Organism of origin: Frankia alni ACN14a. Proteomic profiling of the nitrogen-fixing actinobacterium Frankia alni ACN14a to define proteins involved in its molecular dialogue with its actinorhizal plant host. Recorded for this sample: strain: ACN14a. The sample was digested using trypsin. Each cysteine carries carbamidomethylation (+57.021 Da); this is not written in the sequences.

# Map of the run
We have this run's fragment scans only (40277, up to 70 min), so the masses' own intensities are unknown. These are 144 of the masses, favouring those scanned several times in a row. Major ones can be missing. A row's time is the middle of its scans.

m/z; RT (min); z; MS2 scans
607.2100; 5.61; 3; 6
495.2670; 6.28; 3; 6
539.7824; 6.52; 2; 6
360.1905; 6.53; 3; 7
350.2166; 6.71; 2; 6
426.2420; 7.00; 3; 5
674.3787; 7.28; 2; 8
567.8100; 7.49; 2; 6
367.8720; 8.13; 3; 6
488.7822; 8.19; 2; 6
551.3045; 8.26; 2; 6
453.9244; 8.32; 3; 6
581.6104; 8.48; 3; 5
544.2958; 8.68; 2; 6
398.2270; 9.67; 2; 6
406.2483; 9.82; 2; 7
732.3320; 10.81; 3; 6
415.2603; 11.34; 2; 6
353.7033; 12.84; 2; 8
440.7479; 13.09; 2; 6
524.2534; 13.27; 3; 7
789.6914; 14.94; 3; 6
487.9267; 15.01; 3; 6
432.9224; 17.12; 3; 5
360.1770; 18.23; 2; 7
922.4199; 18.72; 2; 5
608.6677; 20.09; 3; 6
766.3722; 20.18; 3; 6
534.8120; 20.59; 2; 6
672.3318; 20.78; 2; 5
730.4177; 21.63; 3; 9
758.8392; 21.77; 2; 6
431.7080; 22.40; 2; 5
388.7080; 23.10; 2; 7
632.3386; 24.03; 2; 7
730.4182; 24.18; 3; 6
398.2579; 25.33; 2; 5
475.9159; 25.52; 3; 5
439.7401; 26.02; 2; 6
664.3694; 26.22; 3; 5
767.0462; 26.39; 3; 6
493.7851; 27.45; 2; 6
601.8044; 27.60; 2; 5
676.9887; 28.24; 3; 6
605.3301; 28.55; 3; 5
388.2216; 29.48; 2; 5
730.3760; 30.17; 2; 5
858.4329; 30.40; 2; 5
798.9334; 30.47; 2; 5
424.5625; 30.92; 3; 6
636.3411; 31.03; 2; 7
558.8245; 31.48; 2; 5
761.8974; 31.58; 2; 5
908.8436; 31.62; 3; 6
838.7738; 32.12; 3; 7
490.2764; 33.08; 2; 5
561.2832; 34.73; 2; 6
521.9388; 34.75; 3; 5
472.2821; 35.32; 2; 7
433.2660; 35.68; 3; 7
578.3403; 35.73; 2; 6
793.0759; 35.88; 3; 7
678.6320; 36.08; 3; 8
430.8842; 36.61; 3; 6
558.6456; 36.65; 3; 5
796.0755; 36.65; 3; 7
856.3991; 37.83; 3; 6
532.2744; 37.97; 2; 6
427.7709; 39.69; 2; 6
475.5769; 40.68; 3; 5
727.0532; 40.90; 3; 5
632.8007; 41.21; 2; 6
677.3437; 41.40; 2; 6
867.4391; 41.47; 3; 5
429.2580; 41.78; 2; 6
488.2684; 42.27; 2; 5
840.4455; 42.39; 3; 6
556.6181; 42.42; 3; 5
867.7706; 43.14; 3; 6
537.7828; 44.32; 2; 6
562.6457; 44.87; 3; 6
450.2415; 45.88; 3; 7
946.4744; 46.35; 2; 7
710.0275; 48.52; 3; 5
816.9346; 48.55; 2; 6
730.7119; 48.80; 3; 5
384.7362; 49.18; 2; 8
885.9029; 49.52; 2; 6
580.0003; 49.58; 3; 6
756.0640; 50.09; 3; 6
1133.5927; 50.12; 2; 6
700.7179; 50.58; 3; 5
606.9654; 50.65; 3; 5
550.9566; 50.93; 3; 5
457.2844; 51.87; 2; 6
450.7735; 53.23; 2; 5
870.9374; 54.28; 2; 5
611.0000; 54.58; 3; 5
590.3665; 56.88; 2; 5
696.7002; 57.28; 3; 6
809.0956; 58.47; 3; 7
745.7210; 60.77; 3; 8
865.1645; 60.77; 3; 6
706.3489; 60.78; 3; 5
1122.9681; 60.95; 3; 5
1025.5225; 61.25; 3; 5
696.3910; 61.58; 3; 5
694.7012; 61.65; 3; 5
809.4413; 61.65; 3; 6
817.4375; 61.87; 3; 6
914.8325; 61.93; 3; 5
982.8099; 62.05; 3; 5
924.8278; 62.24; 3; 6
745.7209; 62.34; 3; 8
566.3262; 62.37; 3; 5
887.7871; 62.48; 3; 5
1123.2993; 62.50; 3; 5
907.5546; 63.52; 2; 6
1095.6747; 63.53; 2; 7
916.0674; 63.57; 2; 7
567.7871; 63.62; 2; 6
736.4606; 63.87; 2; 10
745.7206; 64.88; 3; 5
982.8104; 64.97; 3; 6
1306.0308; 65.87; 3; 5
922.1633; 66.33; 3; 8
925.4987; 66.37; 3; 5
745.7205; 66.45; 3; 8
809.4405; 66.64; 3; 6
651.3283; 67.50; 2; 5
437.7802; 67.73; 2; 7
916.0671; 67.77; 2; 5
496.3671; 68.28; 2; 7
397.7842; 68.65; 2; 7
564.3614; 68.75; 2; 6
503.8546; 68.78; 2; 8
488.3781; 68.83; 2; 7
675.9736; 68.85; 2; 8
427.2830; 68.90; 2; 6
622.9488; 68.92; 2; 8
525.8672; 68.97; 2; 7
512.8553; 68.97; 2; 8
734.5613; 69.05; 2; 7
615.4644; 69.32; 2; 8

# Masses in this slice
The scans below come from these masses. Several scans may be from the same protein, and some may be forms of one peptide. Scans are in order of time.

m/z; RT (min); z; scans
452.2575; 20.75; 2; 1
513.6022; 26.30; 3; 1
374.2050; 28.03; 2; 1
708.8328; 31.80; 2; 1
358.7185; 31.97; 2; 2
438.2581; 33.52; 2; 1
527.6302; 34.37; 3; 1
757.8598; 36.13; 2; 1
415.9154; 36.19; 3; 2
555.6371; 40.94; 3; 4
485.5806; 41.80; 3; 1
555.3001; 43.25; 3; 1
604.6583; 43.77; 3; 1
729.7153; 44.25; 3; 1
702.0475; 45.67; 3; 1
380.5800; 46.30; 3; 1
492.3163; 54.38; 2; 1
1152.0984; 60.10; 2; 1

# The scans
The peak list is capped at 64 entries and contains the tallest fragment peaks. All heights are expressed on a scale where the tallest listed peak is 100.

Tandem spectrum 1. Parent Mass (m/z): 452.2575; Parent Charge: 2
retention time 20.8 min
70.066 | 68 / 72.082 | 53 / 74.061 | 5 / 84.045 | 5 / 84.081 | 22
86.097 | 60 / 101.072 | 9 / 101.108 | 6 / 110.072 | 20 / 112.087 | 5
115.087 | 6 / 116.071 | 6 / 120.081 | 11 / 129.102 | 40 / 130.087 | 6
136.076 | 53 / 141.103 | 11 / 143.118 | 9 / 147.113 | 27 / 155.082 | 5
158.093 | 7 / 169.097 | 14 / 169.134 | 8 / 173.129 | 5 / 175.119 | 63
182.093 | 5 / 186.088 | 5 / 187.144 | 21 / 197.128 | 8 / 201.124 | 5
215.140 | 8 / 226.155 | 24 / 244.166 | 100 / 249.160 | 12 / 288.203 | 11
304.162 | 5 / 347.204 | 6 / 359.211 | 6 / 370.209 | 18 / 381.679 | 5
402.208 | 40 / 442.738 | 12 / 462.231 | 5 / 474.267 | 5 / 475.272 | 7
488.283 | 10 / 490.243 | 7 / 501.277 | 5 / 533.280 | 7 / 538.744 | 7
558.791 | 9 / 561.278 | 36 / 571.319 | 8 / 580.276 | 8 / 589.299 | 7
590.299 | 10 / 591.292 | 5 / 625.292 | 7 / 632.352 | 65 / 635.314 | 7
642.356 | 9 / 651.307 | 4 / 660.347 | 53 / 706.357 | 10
Fragment assignments: 147.11 = y1+ +K | 244.17 = y2+ +P | 490.24 = b4+ | 561.28 = b5+ +A | 660.35 = b6+ +V | 129.10 = y1-H2O+ | 130.09 = y1-NH3+ | 226.16 = y2-H2O+ | 632.35 = a6+ | 70.07 = immonium P | 72.08 = immonium V | 84.05 = immonium E-H2O | 84.08 = immonium K-NH3 | 101.11 = immonium K | 112.09 = immonium R-NH3 | 120.08 = immonium F
Best match: RGEFAVPK
Confidence: 98%
Source protein: 1-deoxy-D-xylulose 5-phosphate reductoisomerase (dxr, Q0RDR0)

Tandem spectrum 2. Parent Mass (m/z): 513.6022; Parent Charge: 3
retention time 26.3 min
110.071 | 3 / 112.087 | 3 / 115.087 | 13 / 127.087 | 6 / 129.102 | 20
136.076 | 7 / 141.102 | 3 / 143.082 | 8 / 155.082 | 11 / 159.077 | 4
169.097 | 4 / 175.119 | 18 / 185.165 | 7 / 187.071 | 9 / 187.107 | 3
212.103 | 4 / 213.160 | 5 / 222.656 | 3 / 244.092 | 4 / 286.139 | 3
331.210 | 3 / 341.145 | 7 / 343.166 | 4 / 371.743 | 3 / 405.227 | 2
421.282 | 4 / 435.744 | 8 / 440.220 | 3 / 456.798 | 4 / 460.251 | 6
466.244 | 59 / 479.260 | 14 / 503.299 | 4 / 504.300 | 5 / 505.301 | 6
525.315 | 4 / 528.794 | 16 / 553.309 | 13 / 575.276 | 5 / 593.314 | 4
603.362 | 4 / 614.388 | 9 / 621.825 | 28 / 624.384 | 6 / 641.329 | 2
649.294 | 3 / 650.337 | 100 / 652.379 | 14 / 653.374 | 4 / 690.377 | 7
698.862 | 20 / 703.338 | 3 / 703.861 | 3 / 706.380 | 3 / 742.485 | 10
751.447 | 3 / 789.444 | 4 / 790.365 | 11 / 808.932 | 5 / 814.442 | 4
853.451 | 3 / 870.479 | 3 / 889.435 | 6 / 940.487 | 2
Fragment assignments: 175.12 = y1+ +R | 222.66 = y3++ +LR | 870.48 = y7+ | 435.74 = y7++ | 479.26 = y8++ +S | 528.79 = y9++ +V | 593.31 = y10++ +E | 621.83 = y11++ +G | 650.34 = y12++ +G | 698.86 = y13++ +P | 466.24 = y13+++ | 143.08 = b2+ +AA | 853.45 = y7-NH3+ | 940.49 = y8-NH3+ | 641.33 = y12-H2O++ | 115.09 = a2+ | 127.09 = internal PG-CO | 141.10 = internal AP-CO | 155.08 = internal PG | 159.08 = internal GE-CO | 169.10 = internal AP | 187.07 = internal GE | 187.11 = internal VS | 212.10 = internal PGG | 244.09 = internal GGE | 286.14 = internal GEV | 341.15 = internal PGGE | 112.09 = immonium R-NH3
Best match: AAPGGEVSPAEELRR
Confidence: 99%
Source protein: Dihydropteroate synthase (folP, Q0RCV2)

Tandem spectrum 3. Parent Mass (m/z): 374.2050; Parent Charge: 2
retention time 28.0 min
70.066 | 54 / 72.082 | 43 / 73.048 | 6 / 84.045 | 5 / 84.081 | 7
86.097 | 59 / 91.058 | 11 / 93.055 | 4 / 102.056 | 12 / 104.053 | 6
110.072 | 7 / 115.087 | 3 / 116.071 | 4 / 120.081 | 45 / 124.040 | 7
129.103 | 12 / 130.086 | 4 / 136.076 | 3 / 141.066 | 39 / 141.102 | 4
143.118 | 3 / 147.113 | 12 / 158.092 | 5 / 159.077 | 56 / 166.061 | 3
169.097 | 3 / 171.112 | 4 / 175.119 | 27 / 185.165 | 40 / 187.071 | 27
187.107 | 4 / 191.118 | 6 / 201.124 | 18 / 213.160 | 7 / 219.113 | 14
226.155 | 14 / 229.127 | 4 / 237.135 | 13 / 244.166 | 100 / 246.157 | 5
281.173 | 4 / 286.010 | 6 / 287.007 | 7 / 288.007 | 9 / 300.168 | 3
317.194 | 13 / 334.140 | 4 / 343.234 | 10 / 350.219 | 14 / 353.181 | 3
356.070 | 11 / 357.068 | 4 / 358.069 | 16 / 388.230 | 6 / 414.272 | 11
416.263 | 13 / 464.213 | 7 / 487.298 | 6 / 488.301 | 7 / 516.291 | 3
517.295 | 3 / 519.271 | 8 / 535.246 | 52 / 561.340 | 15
Against scan 1, the neutral mass is about 156.11 Da lighter. The peaks in common include that scan's y1+ and y2+. Moved by the same mass: that scan's b4+ to 334.14 (b3+ here).
Fragment assignments: 147.11 = y1+ +K | 244.17 = y2+ +P | 343.23 = y3+ +V | 414.27 = y4+ +A | 561.34 = y5+ +F | 281.17 = y5++ | 187.07 = b2+ +GE | 334.14 = b3+ +F | 129.10 = y1-H2O+ | 130.09 = y1-NH3+ | 226.16 = y2-H2O+ | 159.08 = a2+ | 143.12 = internal AV-CO | 171.11 = internal AV | 191.12 = internal FA-CO | 219.11 = internal FA | 70.07 = immonium P | 72.08 = immonium V | 84.05 = immonium E-H2O | 84.08 = immonium K-NH3 | 102.06 = immonium E | 120.08 = immonium F
Best match: GEFAVPK
Confidence: 99%
Source protein: 1-deoxy-D-xylulose 5-phosphate reductoisomerase (dxr, Q0RDR0)
Probable second peptide in the scan: VHLPSPAVAAR (3+), giving 175.12 = y1+ | 237.14 = b2+ | 246.16 = y2+ | 317.19 = y3+ | 350.22 = b3+ | 416.26 = y4+ | 487.30 = y5+

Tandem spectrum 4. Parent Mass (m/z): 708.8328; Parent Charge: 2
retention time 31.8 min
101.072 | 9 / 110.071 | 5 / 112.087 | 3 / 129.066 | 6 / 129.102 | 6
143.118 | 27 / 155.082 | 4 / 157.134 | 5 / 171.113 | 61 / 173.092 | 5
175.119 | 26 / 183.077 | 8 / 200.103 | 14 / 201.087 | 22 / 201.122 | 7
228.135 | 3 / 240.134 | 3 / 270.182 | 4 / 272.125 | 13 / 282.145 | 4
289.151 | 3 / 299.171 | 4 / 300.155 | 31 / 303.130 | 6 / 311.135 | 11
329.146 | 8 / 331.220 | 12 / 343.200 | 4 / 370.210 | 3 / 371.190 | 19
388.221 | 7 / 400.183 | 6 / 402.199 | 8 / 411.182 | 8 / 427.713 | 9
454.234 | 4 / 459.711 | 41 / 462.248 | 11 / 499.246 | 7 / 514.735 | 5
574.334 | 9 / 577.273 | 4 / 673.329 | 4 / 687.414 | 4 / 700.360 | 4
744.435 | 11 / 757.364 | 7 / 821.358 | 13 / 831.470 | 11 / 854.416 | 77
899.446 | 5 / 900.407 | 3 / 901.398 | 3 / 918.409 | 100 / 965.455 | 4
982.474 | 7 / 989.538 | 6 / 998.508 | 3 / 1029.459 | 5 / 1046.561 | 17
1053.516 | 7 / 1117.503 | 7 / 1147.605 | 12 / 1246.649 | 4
Fragment assignments: 175.12 = y1+ +R | 462.25 = y3+ +WT | 577.27 = y4+ +D | 821.36 = y6+ +PM[Oxidation] | 411.18 = y6++ | 918.41 = y7+ +P | 459.71 = y7++ | 1117.50 = y9+ +AQ | 171.11 = b2+ +VA | 300.16 = b3+ +E | 371.19 = b4+ +A | 499.25 = b5+ +Q | 757.36 = y6-CH4SO+ | 854.42 = y7-CH4SO+ | 900.41 = y7-H2O+ | 901.40 = y7-NH3+ | 427.71 = y7-CH4SO++ | 982.47 = y8-CH4SO+ | 1029.46 = y8-NH3+ | 514.74 = y8-H2O++ | 1053.52 = y9-CH4SO+ | 282.15 = b3-H2O+ | 143.12 = a2+ | 173.09 = internal AE-CO | 183.08 = internal AE-H2O | 200.10 = internal AQ | 201.09 = internal AE | 272.13 = internal AEA | 311.14 = internal EAQ-H2O | 329.15 = internal EAQ | 400.18 = internal AEAQ | 101.07 = immonium Q | 112.09 = immonium R-NH3
Best match: VAEAQPPM[Oxidation]DWTR
Confidence: 99%
Source protein: 1-deoxy-D-xylulose 5-phosphate reductoisomerase (dxr, Q0RDR0)

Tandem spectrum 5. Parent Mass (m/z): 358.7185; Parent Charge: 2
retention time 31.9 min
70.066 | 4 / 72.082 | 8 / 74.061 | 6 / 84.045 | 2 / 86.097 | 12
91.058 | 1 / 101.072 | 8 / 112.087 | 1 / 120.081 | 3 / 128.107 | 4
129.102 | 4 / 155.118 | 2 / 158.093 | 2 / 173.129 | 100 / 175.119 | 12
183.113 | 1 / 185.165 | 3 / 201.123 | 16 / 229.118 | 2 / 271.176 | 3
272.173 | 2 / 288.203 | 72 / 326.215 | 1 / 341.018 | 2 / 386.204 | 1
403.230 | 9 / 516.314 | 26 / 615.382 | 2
Fragment assignments: 516.31 = y5+ | 615.38 = y6+ +V | 201.12 = b2+ +TV | 129.10 = y1-H2O+ | 183.11 = b2-H2O+ | 74.06 = a1+ | 173.13 = a2+ | 72.08 = immonium V | 86.10 = immonium L/I
Best match: TVALANK
Confidence: 80%
Alternatives: TVLAANK [10%]
Source protein: 1-deoxy-D-xylulose 5-phosphate reductoisomerase (dxr, Q0RDR0), if the peptide is right

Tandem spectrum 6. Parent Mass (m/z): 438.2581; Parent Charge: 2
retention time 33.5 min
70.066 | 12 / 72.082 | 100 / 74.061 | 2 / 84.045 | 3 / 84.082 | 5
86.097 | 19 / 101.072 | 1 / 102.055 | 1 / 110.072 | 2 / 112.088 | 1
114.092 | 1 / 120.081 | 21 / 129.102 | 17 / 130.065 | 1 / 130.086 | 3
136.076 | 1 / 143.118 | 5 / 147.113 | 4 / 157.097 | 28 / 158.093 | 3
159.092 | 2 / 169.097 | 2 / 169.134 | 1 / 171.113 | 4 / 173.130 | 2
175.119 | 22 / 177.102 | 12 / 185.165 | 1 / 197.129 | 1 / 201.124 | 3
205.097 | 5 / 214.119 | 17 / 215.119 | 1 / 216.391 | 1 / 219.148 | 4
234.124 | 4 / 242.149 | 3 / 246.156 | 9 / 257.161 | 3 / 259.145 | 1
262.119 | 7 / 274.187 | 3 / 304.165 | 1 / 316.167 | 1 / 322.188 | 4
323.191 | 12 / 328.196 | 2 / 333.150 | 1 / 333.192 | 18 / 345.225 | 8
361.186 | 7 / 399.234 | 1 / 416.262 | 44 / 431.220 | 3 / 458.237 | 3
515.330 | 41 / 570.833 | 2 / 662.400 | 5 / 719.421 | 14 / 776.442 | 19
Fragment assignments: 175.12 = y1+ +R | 274.19 = y2+ +V | 345.23 = y3+ +A | 416.26 = y4+ +A | 515.33 = y5+ +V | 662.40 = y6+ +F | 719.42 = y7+ +G | 776.44 = y8+ +G | 157.10 = b2+ +VG | 214.12 = b3+ +G | 361.19 = b4+ +F | 158.09 = y1-NH3+ | 257.16 = y2-NH3+ | 328.20 = y3-NH3+ | 399.23 = y4-NH3+ | 323.19 = y6-NH3++ | 129.10 = a2+ | 333.19 = a4+ | 143.12 = internal VA-CO | 171.11 = internal VA | 177.10 = internal GF-CO | 205.10 = internal GF | 242.15 = internal VAA | 262.12 = internal GGF | 304.17 = internal GFV | 72.08 = immonium V | 112.09 = immonium R-NH3 | 120.08 = immonium F
Best match: VGGFVAAVR
Confidence: 99%
Source protein: Dihydropteroate synthase (folP, Q0RCV2)

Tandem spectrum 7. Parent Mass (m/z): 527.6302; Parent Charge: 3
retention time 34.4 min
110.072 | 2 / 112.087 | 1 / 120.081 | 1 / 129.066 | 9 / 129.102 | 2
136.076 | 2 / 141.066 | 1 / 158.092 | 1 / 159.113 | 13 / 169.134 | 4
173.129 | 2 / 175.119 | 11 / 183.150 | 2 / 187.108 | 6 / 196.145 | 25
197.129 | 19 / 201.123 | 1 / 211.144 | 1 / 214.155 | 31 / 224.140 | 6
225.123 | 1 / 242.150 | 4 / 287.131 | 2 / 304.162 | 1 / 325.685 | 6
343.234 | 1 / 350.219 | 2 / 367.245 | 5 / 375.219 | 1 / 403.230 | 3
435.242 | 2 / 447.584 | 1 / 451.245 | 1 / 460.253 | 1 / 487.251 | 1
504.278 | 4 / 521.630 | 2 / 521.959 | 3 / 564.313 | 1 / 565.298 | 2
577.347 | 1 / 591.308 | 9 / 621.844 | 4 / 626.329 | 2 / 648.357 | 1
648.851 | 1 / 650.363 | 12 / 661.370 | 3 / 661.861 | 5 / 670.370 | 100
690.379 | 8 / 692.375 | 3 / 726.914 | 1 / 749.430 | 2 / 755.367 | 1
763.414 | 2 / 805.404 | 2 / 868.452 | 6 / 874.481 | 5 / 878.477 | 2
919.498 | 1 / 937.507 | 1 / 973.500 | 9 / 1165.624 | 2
Fragment assignments: 175.12 = y1+ +R | 304.16 = y2+ +E | 403.23 = y3+ +V | 504.28 = y4+ +T | 591.31 = y5+ +S | 690.38 = y6+ +V | 805.40 = y7+ +D | 973.50 = y9+ +PA | 487.25 = y9++ | 565.30 = y10++ +R | 621.84 = y11++ +L | 670.37 = y12++ +P | 726.91 = y13++ +I | 242.15 = b2+ +QI | 158.09 = y1-NH3+ | 661.37 = y12-H2O++ | 661.86 = y12-NH3++ | 224.14 = b2-H2O+ | 225.12 = b2-NH3+ | 874.48 = b8-NH3+ | 214.16 = a2+ | 521.63 = precursor-H2O+++ | 521.96 = precursor-NH3+++ | 173.13 = internal TV-CO | 183.15 = internal IP-CO | 201.12 = internal TV | 211.14 = internal IP | 367.25 = internal PLR | 650.36 = internal PLRPAD | 112.09 = immonium R-NH3
Best match: QIPLRPADVSTVER
Confidence: 99%
Source protein: AAA family Cell division control ATPase (Partial match) (FRAAL5516, Q0REG1)
Probable second peptide in the scan: SVLELHAGAAS (2+), giving 187.11 = b2+ | 626.33 = y7+ | 755.37 = y8+ | 868.45 = y9+ | 878.48 = b9+

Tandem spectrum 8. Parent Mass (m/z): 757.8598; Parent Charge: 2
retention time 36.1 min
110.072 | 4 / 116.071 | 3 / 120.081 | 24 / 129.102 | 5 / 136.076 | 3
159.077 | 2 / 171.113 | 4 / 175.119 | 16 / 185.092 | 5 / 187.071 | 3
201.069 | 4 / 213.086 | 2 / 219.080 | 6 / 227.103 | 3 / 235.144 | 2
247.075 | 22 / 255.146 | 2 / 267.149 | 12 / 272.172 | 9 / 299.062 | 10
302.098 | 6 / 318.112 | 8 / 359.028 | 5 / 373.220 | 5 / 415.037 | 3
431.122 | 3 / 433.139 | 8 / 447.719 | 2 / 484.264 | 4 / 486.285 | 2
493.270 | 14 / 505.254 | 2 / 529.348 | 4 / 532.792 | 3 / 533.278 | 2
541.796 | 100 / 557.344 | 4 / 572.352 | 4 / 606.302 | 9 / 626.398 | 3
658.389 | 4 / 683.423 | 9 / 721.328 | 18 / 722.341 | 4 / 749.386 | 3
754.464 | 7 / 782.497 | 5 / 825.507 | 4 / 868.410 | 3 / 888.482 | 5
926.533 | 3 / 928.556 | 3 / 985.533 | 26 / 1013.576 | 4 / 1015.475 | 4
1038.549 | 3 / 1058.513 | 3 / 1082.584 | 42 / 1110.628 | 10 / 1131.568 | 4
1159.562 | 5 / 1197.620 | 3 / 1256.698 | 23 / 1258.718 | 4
Fragment assignments: 175.12 = y1+ +R | 272.17 = y2+ +P | 373.22 = y3+ +T | 557.34 = y5+ +AL | 658.39 = y6+ +T | 888.48 = y8+ +ET | 985.53 = y9+ +P | 493.27 = y9++ | 1082.58 = y10+ +P | 541.80 = y10++ | 1197.62 = y11+ +D | 247.08 = b2+ +MD | 318.11 = b3+ +A | 433.14 = b4+ +D | 255.15 = y2-NH3+ | 484.26 = y9-H2O++ | 532.79 = y10-H2O++ | 533.28 = y10-NH3++ | 219.08 = a2+ | 159.08 = internal DA-CO | 185.09 = internal DP-CO | 187.07 = internal DA | 213.09 = internal DP | 227.10 = internal PE | 302.10 = internal DAD
Best match: MDADPPETTALTPR
Confidence: 99%
Source protein: Dihydropteroate synthase (folP, Q0RCV2)

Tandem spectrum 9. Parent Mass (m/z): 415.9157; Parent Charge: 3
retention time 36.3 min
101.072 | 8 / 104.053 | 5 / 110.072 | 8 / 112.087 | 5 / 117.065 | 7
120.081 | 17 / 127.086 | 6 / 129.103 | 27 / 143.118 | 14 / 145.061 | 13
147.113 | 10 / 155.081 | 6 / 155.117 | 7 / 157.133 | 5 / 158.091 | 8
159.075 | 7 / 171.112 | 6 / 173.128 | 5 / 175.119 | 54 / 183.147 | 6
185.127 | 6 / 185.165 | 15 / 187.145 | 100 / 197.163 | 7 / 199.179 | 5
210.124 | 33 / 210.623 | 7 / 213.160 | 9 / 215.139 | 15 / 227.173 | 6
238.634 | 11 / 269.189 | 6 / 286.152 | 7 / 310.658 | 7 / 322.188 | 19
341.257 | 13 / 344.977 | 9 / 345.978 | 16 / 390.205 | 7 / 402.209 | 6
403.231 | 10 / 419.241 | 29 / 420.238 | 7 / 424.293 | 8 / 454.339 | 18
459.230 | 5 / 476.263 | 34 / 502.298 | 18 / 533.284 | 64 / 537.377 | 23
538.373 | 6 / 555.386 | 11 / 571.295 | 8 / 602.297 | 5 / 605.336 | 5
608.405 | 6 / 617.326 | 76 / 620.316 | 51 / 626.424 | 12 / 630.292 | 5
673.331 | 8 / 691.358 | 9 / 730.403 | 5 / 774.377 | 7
Fragment assignments: 175.12 = y1+ +R | 322.19 = y2+ +F | 419.24 = y3+ +P | 210.12 = y3++ | 476.26 = y4+ +G | 238.63 = y4++ | 533.28 = y5+ +G | 620.32 = y6+ +S | 310.66 = y6++ | 691.36 = y7+ +A | 341.26 = b3+ +KLV | 454.34 = b4+ +L | 555.39 = b5+ +T | 626.42 = b6+ +A | 158.09 = y1-NH3+ | 537.38 = b5-H2O+ | 269.19 = b5-H2O++ | 117.07 = internal SG-CO | 127.09 = internal GP-CO | 145.06 = internal SG | 155.08 = internal GP | 159.08 = internal AS | 185.17 = internal LV-CO | 187.15 = internal LT-CO | 213.16 = internal LV | 215.14 = internal LT | 112.09 = immonium R-NH3 | 120.08 = immonium F
Best match: KLVLTASGGPFR
Confidence: 99%
Source protein: 1-deoxy-D-xylulose 5-phosphate reductoisomerase (dxr, Q0RDR0)

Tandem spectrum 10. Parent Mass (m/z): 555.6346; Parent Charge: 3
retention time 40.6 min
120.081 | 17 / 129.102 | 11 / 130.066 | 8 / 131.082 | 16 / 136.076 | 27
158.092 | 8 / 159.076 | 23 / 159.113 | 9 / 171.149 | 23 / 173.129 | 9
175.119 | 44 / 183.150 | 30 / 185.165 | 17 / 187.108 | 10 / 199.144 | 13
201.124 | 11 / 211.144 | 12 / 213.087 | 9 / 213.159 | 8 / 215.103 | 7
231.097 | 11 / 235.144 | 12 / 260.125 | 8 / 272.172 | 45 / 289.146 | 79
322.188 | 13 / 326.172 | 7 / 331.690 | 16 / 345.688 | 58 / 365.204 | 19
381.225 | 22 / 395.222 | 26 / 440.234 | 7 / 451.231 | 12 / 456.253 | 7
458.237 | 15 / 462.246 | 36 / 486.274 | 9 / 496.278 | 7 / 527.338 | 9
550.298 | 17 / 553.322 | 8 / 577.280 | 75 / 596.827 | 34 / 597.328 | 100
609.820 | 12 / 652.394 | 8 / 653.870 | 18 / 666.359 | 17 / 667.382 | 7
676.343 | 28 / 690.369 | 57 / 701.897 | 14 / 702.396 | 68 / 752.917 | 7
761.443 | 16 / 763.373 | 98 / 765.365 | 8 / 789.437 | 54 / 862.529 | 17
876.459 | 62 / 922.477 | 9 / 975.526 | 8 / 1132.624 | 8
Fragment assignments: 175.12 = y1+ +R | 462.25 = y3+ +TW | 676.34 = y5+ +VD | 763.37 = y6+ +S | 876.46 = y7+ +I | 975.53 = y8+ +V | 365.20 = b3+ +ARH | 577.28 = b5+ +PD | 289.15 = b5++ | 690.37 = b6+ +L | 345.69 = b6++ | 789.44 = b7+ +V | 395.22 = b7++ | 158.09 = y1-NH3+ | 486.27 = b9-H2O++ | 761.44 = a7+ | 159.11 = internal SV-CO | 173.13 = internal IS-CO | 185.17 = internal LV-CO | 187.11 = internal SV | 201.12 = internal IS | 213.09 = internal PD | 213.16 = internal LV | 215.10 = internal VD | 326.17 = internal PDL
Best match: ARHPDLVISVDTWR
Confidence: 99%
Source protein: Dihydropteroate synthase (folP, Q0RCV2)

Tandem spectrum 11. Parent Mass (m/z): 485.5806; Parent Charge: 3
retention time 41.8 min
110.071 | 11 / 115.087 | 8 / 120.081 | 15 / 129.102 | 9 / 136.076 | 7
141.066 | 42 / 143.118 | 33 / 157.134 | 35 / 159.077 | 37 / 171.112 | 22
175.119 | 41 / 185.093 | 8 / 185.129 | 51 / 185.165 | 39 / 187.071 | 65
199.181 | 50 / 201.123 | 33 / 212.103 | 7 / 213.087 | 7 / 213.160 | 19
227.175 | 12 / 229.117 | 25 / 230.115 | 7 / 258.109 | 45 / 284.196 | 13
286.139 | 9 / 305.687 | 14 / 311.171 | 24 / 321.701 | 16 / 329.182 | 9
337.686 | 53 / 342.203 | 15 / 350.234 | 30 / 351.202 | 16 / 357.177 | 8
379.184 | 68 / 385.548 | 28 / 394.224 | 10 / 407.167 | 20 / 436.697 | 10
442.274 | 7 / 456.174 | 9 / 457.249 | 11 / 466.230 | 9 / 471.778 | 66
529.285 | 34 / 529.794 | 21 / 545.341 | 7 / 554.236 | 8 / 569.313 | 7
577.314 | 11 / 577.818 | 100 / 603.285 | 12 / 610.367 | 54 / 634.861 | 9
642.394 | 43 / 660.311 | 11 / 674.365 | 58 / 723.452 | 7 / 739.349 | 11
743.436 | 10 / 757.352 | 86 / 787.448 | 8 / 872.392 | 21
Fragment assignments: 351.20 = y3+ +FGK | 466.23 = y4+ +D | 603.29 = y5+ +H | 660.31 = y6+ +G | 379.18 = y7++ +P | 872.39 = y8+ +D | 436.70 = y8++ | 187.07 = b2+ +AD | 258.11 = b3+ +A | 357.18 = b4+ +V | 129.10 = y1-H2O+ | 739.35 = y7-H2O+ | 159.08 = a2+ | 230.12 = a3+ | 329.18 = a4+ | 284.20 = internal AVL | 286.14 = internal DAV | 342.20 = internal LID | 407.17 = internal DPGH | 554.24 = internal PGHDF | 110.07 = immonium H | 120.08 = immonium F
Best match: ADAVLIDPGHDFGK
Confidence: 99%
Source protein: Dihydropteroate synthase (folP, Q0RCV2)

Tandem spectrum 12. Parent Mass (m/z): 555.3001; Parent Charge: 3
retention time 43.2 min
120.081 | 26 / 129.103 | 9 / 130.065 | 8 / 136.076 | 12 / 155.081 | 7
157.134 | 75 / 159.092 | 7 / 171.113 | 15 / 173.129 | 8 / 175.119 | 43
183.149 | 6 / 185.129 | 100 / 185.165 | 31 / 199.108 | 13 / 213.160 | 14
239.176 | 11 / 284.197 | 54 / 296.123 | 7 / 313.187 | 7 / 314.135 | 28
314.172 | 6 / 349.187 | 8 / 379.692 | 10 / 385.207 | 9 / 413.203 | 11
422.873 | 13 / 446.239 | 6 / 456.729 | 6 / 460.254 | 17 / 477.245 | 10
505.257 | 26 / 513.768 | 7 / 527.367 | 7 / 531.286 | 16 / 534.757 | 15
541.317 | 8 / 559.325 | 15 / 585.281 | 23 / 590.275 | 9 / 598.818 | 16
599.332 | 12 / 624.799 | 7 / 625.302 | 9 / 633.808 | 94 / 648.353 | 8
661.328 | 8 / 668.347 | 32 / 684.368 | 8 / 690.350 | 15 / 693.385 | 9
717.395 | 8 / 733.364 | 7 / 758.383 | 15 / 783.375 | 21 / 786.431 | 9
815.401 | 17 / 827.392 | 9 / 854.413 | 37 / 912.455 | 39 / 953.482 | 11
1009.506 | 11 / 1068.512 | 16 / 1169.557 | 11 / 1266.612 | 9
Fragment assignments: -
Best match: unassigned
Seems to contain ions of: ALVLPTDVADHAAVDR (3+), giving 175.12 = y1+ | 185.13 = b2+ | 284.20 = b3+ | 460.25 = y4+ | 531.29 = y5+ | 668.35 = y6+ | 783.38 = y7+ | 854.41 = y8+ | 953.48 = y9+ | 1068.51 = y10+ | 1169.56 = y11+ | 1266.61 = y12+

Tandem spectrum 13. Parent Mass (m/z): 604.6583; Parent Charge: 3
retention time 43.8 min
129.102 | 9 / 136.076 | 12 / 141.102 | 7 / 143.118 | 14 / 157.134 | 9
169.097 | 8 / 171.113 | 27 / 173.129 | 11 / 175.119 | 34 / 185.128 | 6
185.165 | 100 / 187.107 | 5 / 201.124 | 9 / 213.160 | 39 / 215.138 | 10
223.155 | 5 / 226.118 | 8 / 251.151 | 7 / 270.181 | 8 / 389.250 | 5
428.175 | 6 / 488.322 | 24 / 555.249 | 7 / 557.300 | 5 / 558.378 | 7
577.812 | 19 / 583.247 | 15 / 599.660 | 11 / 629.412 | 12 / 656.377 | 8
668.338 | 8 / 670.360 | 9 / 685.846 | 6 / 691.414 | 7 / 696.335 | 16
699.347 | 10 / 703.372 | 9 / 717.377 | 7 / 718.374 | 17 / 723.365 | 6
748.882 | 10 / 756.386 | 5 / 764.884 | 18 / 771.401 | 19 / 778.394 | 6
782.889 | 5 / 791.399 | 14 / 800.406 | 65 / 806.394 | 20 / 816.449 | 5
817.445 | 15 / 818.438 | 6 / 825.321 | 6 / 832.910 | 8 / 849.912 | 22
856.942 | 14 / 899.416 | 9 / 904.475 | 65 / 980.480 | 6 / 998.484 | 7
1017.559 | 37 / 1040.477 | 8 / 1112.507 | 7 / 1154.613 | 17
Fragment assignments: 175.12 = y1+ +R | 389.25 = y3+ +LT | 488.32 = y4+ +V | 718.37 = y6+ +DD | 817.45 = y7+ +V | 904.48 = y8+ +S | 1017.56 = y9+ +L | 1154.61 = y10+ +H | 577.81 = y10++ | 685.85 = y12++ +SE | 764.88 = y14++ +GT | 800.41 = y15++ +A | 856.94 = y16++ +L | 213.16 = b2+ +VL | 791.40 = y15-H2O++ | 185.17 = a2+ | 157.13 = internal LA-CO | 169.10 = internal SV-H2O | 173.13 = internal LS-CO | 185.13 = internal LA | 187.11 = internal SV | 201.12 = internal LS | 215.14 = internal LT | 223.16 = internal HL-CO | 251.15 = internal HL
Best match: VLAGTSEHLSVDDVLTR
Confidence: 90%
Source protein: Iron uptake regulatory protein (FRAAL2798, Q0RM10)

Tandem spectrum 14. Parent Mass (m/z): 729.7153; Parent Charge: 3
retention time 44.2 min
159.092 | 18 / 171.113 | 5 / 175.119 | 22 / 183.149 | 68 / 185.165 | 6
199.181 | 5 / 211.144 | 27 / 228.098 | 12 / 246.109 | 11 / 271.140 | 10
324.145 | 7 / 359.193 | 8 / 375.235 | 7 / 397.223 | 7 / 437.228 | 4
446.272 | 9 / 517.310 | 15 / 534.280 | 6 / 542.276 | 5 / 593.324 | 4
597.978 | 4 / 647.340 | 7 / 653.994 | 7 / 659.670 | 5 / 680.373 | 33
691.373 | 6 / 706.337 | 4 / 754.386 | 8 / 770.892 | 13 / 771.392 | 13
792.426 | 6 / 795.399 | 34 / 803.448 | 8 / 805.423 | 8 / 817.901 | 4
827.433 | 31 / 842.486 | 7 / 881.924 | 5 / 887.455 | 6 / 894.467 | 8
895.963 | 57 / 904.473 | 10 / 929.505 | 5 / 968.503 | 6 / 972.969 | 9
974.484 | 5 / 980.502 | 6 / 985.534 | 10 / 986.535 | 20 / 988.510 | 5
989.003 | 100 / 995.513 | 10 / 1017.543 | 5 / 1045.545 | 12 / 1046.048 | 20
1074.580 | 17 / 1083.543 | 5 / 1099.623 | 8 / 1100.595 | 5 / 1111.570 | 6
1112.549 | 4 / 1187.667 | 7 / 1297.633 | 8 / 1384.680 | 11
Fragment assignments: 175.12 = y1+ +R | 375.24 = y3+ +TV | 446.27 = y4+ +A | 517.31 = y5+ +A | 680.37 = y6+ +Y | 795.40 = y7+ +D | 894.47 = y8+ +V | 995.51 = y9+ +T | 1384.68 = y12+ +PYE | 770.89 = y13++ +R | 827.43 = y14++ +I | 895.96 = y15++ +H | 989.00 = y16++ +W | 659.67 = y16+++ | 1045.55 = y17++ +I | 211.14 = b2+ +PI | 397.22 = b3+ +W | 534.28 = b4+ +H | 647.34 = b10++ | 754.39 = b12++ +VD | 887.46 = y15-NH3++ | 183.15 = a2+ | 324.15 = internal WH | 437.23 = internal IWH | 159.09 = immonium W | 771.39 = y13++ isotope | 1046.05 = y17++ isotope
Best match: PIWHIRPYETVDYAATVR
Confidence: 99%
Source protein: AAA family Cell division control ATPase (Partial match) (FRAAL5516, Q0REG1)
Probable second peptide in the scan: AAQLGLTTAVVEER (2+), giving 271.14 = b3+ | 904.47 = y8+ | 1074.58 = y10+ | 1187.67 = y11+

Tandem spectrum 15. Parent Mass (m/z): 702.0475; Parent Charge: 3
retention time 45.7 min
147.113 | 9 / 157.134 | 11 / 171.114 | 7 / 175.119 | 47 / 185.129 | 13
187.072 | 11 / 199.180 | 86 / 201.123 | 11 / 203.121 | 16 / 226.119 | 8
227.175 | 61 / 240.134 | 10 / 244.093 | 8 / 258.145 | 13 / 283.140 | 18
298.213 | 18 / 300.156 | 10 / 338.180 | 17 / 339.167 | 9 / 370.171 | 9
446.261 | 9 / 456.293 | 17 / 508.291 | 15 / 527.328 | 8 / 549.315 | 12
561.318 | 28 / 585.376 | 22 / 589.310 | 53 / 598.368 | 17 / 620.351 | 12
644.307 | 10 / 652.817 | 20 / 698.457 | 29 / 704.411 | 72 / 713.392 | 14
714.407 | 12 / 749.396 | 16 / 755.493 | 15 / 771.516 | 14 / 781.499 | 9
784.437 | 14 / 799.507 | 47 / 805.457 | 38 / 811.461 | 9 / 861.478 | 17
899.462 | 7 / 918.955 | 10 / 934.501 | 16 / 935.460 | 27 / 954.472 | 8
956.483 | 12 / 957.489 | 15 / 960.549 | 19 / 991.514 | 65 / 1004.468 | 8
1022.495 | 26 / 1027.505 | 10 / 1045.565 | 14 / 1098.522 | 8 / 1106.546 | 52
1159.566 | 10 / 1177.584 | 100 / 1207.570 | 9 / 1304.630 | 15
Fragment assignments: 175.12 = y1+ +R | 549.32 = y4+ +FLN | 620.35 = y5+ +A | 749.40 = y6+ +E | 935.46 = y8+ +GE | 1022.50 = y9+ +S | 1207.57 = y11+ +GQ | 1304.63 = y12+ +P | 652.82 = y12++ | 585.38 = b5+ | 698.46 = b6+ +I | 799.51 = b7+ +T | 644.31 = y12-NH3++ | 781.50 = b7-H2O+ | 771.52 = a7+ | 283.14 = internal PGQ | 370.17 = internal PGQS
Best match: RITTLITPGQSGEEAFLNR isolated at M+1
Confidence: 99%
Source protein: AAA family Cell division control ATPase (Partial match) (FRAAL5516, Q0REG1)

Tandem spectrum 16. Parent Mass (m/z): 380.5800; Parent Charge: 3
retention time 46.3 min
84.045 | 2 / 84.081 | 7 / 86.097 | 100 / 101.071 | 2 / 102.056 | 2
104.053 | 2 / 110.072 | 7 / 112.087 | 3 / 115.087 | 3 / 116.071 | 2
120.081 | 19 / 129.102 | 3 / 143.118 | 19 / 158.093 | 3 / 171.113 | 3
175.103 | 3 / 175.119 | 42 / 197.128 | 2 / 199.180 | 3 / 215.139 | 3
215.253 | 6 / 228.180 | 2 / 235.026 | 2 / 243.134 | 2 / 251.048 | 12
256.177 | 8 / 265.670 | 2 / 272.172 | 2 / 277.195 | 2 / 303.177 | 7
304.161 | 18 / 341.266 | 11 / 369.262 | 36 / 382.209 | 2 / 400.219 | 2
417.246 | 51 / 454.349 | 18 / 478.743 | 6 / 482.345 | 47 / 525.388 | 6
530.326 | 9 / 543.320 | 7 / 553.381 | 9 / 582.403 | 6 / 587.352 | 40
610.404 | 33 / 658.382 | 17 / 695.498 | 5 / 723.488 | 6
Fragment assignments: 175.12 = y1+ +R | 304.16 = y2+ +E | 417.25 = y3+ +L | 530.33 = y4+ +L | 265.67 = y4++ | 587.35 = y5+ +G | 658.38 = y6+ +A | 256.18 = b2+ +RV | 369.26 = b3+ +L | 482.35 = b4+ +L | 553.38 = b5+ +A | 277.20 = b5++ | 610.40 = b6+ +G | 723.49 = b7+ +L | 158.09 = y1-NH3+ | 400.22 = y3-NH3+ | 120.08 = b2-NH3++ | 228.18 = a2+ | 341.27 = a3+ | 454.35 = a4+ | 525.39 = a5+ | 695.50 = a7+ | 143.12 = internal GL-CO | 171.11 = internal GL | 215.14 = internal LE-CO | 243.13 = internal LE | 84.05 = immonium E-H2O | 86.10 = immonium L/I | 102.06 = immonium E | 112.09 = immonium R-NH3
Best match: RVLLAGLLER
Confidence: 99%
Source protein: AAA family Cell division control ATPase (Partial match) (FRAAL5516, Q0REG1)

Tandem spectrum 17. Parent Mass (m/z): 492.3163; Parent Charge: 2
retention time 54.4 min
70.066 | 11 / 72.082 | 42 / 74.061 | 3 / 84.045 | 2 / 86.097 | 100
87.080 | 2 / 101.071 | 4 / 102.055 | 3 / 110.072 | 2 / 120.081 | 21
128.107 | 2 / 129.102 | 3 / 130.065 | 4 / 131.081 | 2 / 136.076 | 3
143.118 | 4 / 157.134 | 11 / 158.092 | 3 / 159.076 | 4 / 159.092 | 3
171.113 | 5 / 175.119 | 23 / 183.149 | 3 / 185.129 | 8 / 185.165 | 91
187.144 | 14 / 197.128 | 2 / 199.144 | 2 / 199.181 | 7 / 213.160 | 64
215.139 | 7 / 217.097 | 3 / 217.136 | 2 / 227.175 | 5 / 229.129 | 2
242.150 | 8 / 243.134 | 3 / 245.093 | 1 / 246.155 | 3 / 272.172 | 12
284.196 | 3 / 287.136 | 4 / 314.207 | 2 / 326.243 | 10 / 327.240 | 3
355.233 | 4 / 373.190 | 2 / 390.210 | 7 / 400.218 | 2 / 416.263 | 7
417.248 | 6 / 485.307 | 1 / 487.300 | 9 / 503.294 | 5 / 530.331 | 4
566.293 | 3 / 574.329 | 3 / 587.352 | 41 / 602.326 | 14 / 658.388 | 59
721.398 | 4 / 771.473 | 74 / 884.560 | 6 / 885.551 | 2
Against scan 16, the neutral mass is about 156.10 Da lighter. Recurring here: scan 16's y1+, y3+, y4+, y5+ and y6+. Moved by the same mass: that scan's b3+ to 213.16 (b2+ here), b4+ to 326.24 (b3+ here).
Fragment assignments: 175.12 = y1+ +R | 417.25 = y3+ +LE | 530.33 = y4+ +L | 587.35 = y5+ +G | 658.39 = y6+ +A | 771.47 = y7+ +L | 884.56 = y8+ +L | 213.16 = b2+ +VL | 326.24 = b3+ +L | 158.09 = y1-NH3+ | 287.14 = y2-NH3+ | 400.22 = y3-NH3+ | 185.17 = a2+ | 143.12 = internal GL-CO | 157.13 = internal LA-CO | 171.11 = internal GL | 185.13 = internal LA | 199.18 = internal LL-CO | 215.14 = internal LE-CO | 227.18 = internal LL | 242.15 = internal LAG | 243.13 = internal LE | 284.20 = internal GLL | 355.23 = internal LLAG | 72.08 = immonium V | 84.05 = immonium E-H2O | 86.10 = immonium L/I | 102.06 = immonium E
Best match: VLLAGLLER
Confidence: 99%
Source protein: AAA family Cell division control ATPase (Partial match) (FRAAL5516, Q0REG1)

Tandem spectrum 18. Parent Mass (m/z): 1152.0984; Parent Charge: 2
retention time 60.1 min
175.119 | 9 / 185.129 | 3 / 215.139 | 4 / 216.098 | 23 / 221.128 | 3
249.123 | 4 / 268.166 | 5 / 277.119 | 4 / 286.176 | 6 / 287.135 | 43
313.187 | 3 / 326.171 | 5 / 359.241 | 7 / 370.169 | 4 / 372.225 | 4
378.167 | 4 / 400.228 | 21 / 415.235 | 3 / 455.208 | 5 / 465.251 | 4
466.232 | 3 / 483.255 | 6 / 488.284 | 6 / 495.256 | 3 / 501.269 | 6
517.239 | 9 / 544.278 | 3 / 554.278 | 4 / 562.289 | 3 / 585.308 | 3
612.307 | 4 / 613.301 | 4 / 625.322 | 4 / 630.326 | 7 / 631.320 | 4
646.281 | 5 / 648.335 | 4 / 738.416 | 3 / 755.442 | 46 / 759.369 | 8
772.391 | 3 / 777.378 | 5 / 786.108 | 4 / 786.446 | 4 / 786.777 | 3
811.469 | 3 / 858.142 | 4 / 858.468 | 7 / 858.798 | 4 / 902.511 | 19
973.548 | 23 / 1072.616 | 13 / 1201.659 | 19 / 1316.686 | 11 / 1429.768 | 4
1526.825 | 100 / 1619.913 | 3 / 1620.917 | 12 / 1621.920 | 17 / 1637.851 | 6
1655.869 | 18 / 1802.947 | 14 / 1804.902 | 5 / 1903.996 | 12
Fragment assignments: 175.12 = y1+ +R | 359.24 = y3+ +LA | 488.28 = y4+ +E | 755.44 = y7+ +PAV | 902.51 = y8+ +F | 973.55 = y9+ +A | 1072.62 = y10+ +V | 1201.66 = y11+ +E | 1316.69 = y12+ +D | 1429.77 = y13+ +L | 1526.83 = y14+ +P | 1655.87 = y15+ +E | 1802.95 = y16+ +F | 1904.00 = y17+ +T | 216.10 = b2+ +SQ | 287.14 = b3+ +A | 501.27 = b5+ +LT | 648.34 = b6+ +F | 777.38 = b7+ +E | 738.42 = y7-NH3+ | 1637.85 = y15-H2O+ | 483.26 = b5-H2O+ | 630.33 = b6-H2O+ | 759.37 = b7-H2O+ | 185.13 = internal AL | 215.14 = internal LT | 221.13 = internal TF-CO | 249.12 = internal TF | 268.17 = internal PAV | 277.12 = internal FE | 286.18 = internal ALT | 313.19 = internal QAL | 326.17 = internal PLD | 378.17 = internal TFE | 415.24 = internal VAFP | 625.32 = internal PLDEVA
Best match: SQALTFEPLDEVAFPAVELAR
Confidence: 99%
Source protein: 1-deoxy-D-xylulose 5-phosphate reductoisomerase (dxr, Q0RDR0)

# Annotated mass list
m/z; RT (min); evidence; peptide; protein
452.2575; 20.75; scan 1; RGEFAVPK; dxr
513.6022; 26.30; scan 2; AAPGGEVSPAEELRR; folP
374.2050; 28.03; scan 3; GEFAVPK; dxr
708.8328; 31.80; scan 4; VAEAQPPM[Oxidation]DWTR; dxr
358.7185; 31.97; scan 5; TVALANK (uncertain); dxr, if the peptide is right
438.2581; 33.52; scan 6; VGGFVAAVR; folP
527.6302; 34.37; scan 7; QIPLRPADVSTVER; AAA family Cell division control ATPase (Partial match) (Q0REG1)
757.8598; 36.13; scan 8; MDADPPETTALTPR; folP
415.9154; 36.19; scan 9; KLVLTASGGPFR; dxr
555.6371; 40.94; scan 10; ARHPDLVISVDTWR; folP
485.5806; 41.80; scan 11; ADAVLIDPGHDFGK; folP
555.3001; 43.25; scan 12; unlabelled; -
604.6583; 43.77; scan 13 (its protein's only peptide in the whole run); VLAGTSEHLSVDDVLTR; Iron uptake regulatory protein (Q0RM10) (rests on one peptide)
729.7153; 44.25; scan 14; PIWHIRPYETVDYAATVR; AAA family Cell division control ATPase (Partial match) (Q0REG1)
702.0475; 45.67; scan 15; RITTLITPGQSGEEAFLNR isolated at M+1; AAA family Cell division control ATPase (Partial match) (Q0REG1)
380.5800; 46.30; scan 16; RVLLAGLLER; AAA family Cell division control ATPase (Partial match) (Q0REG1)
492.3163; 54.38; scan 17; VLLAGLLER; AAA family Cell division control ATPase (Partial match) (Q0REG1)
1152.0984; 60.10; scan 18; SQALTFEPLDEVAFPAVELAR; dxr

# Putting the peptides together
- Scans 1, 3, 4, 9 and 18: 5 peptides of 1-deoxy-D-xylulose 5-phosphate reductoisomerase (dxr, Q0RDR0). These scans cover residues 42-49, 141-152 and 251-283 of its 363 residues. Scan 5 may belong here too.
- Scans 2, 6, 8, 10 and 11: 5 peptides of Dihydropteroate synthase (folP, Q0RCV2). These scans cover residues 1-14, 96-133 and 214-227 of its 321 residues.
- Scans 7, 14, 15, 16 and 17: 5 peptides of AAA family Cell division control ATPase (Partial match) (FRAAL5516, Q0REG1). These scans cover residues 2-19, 110-128, 141-154 and 337-346 of its 447 residues.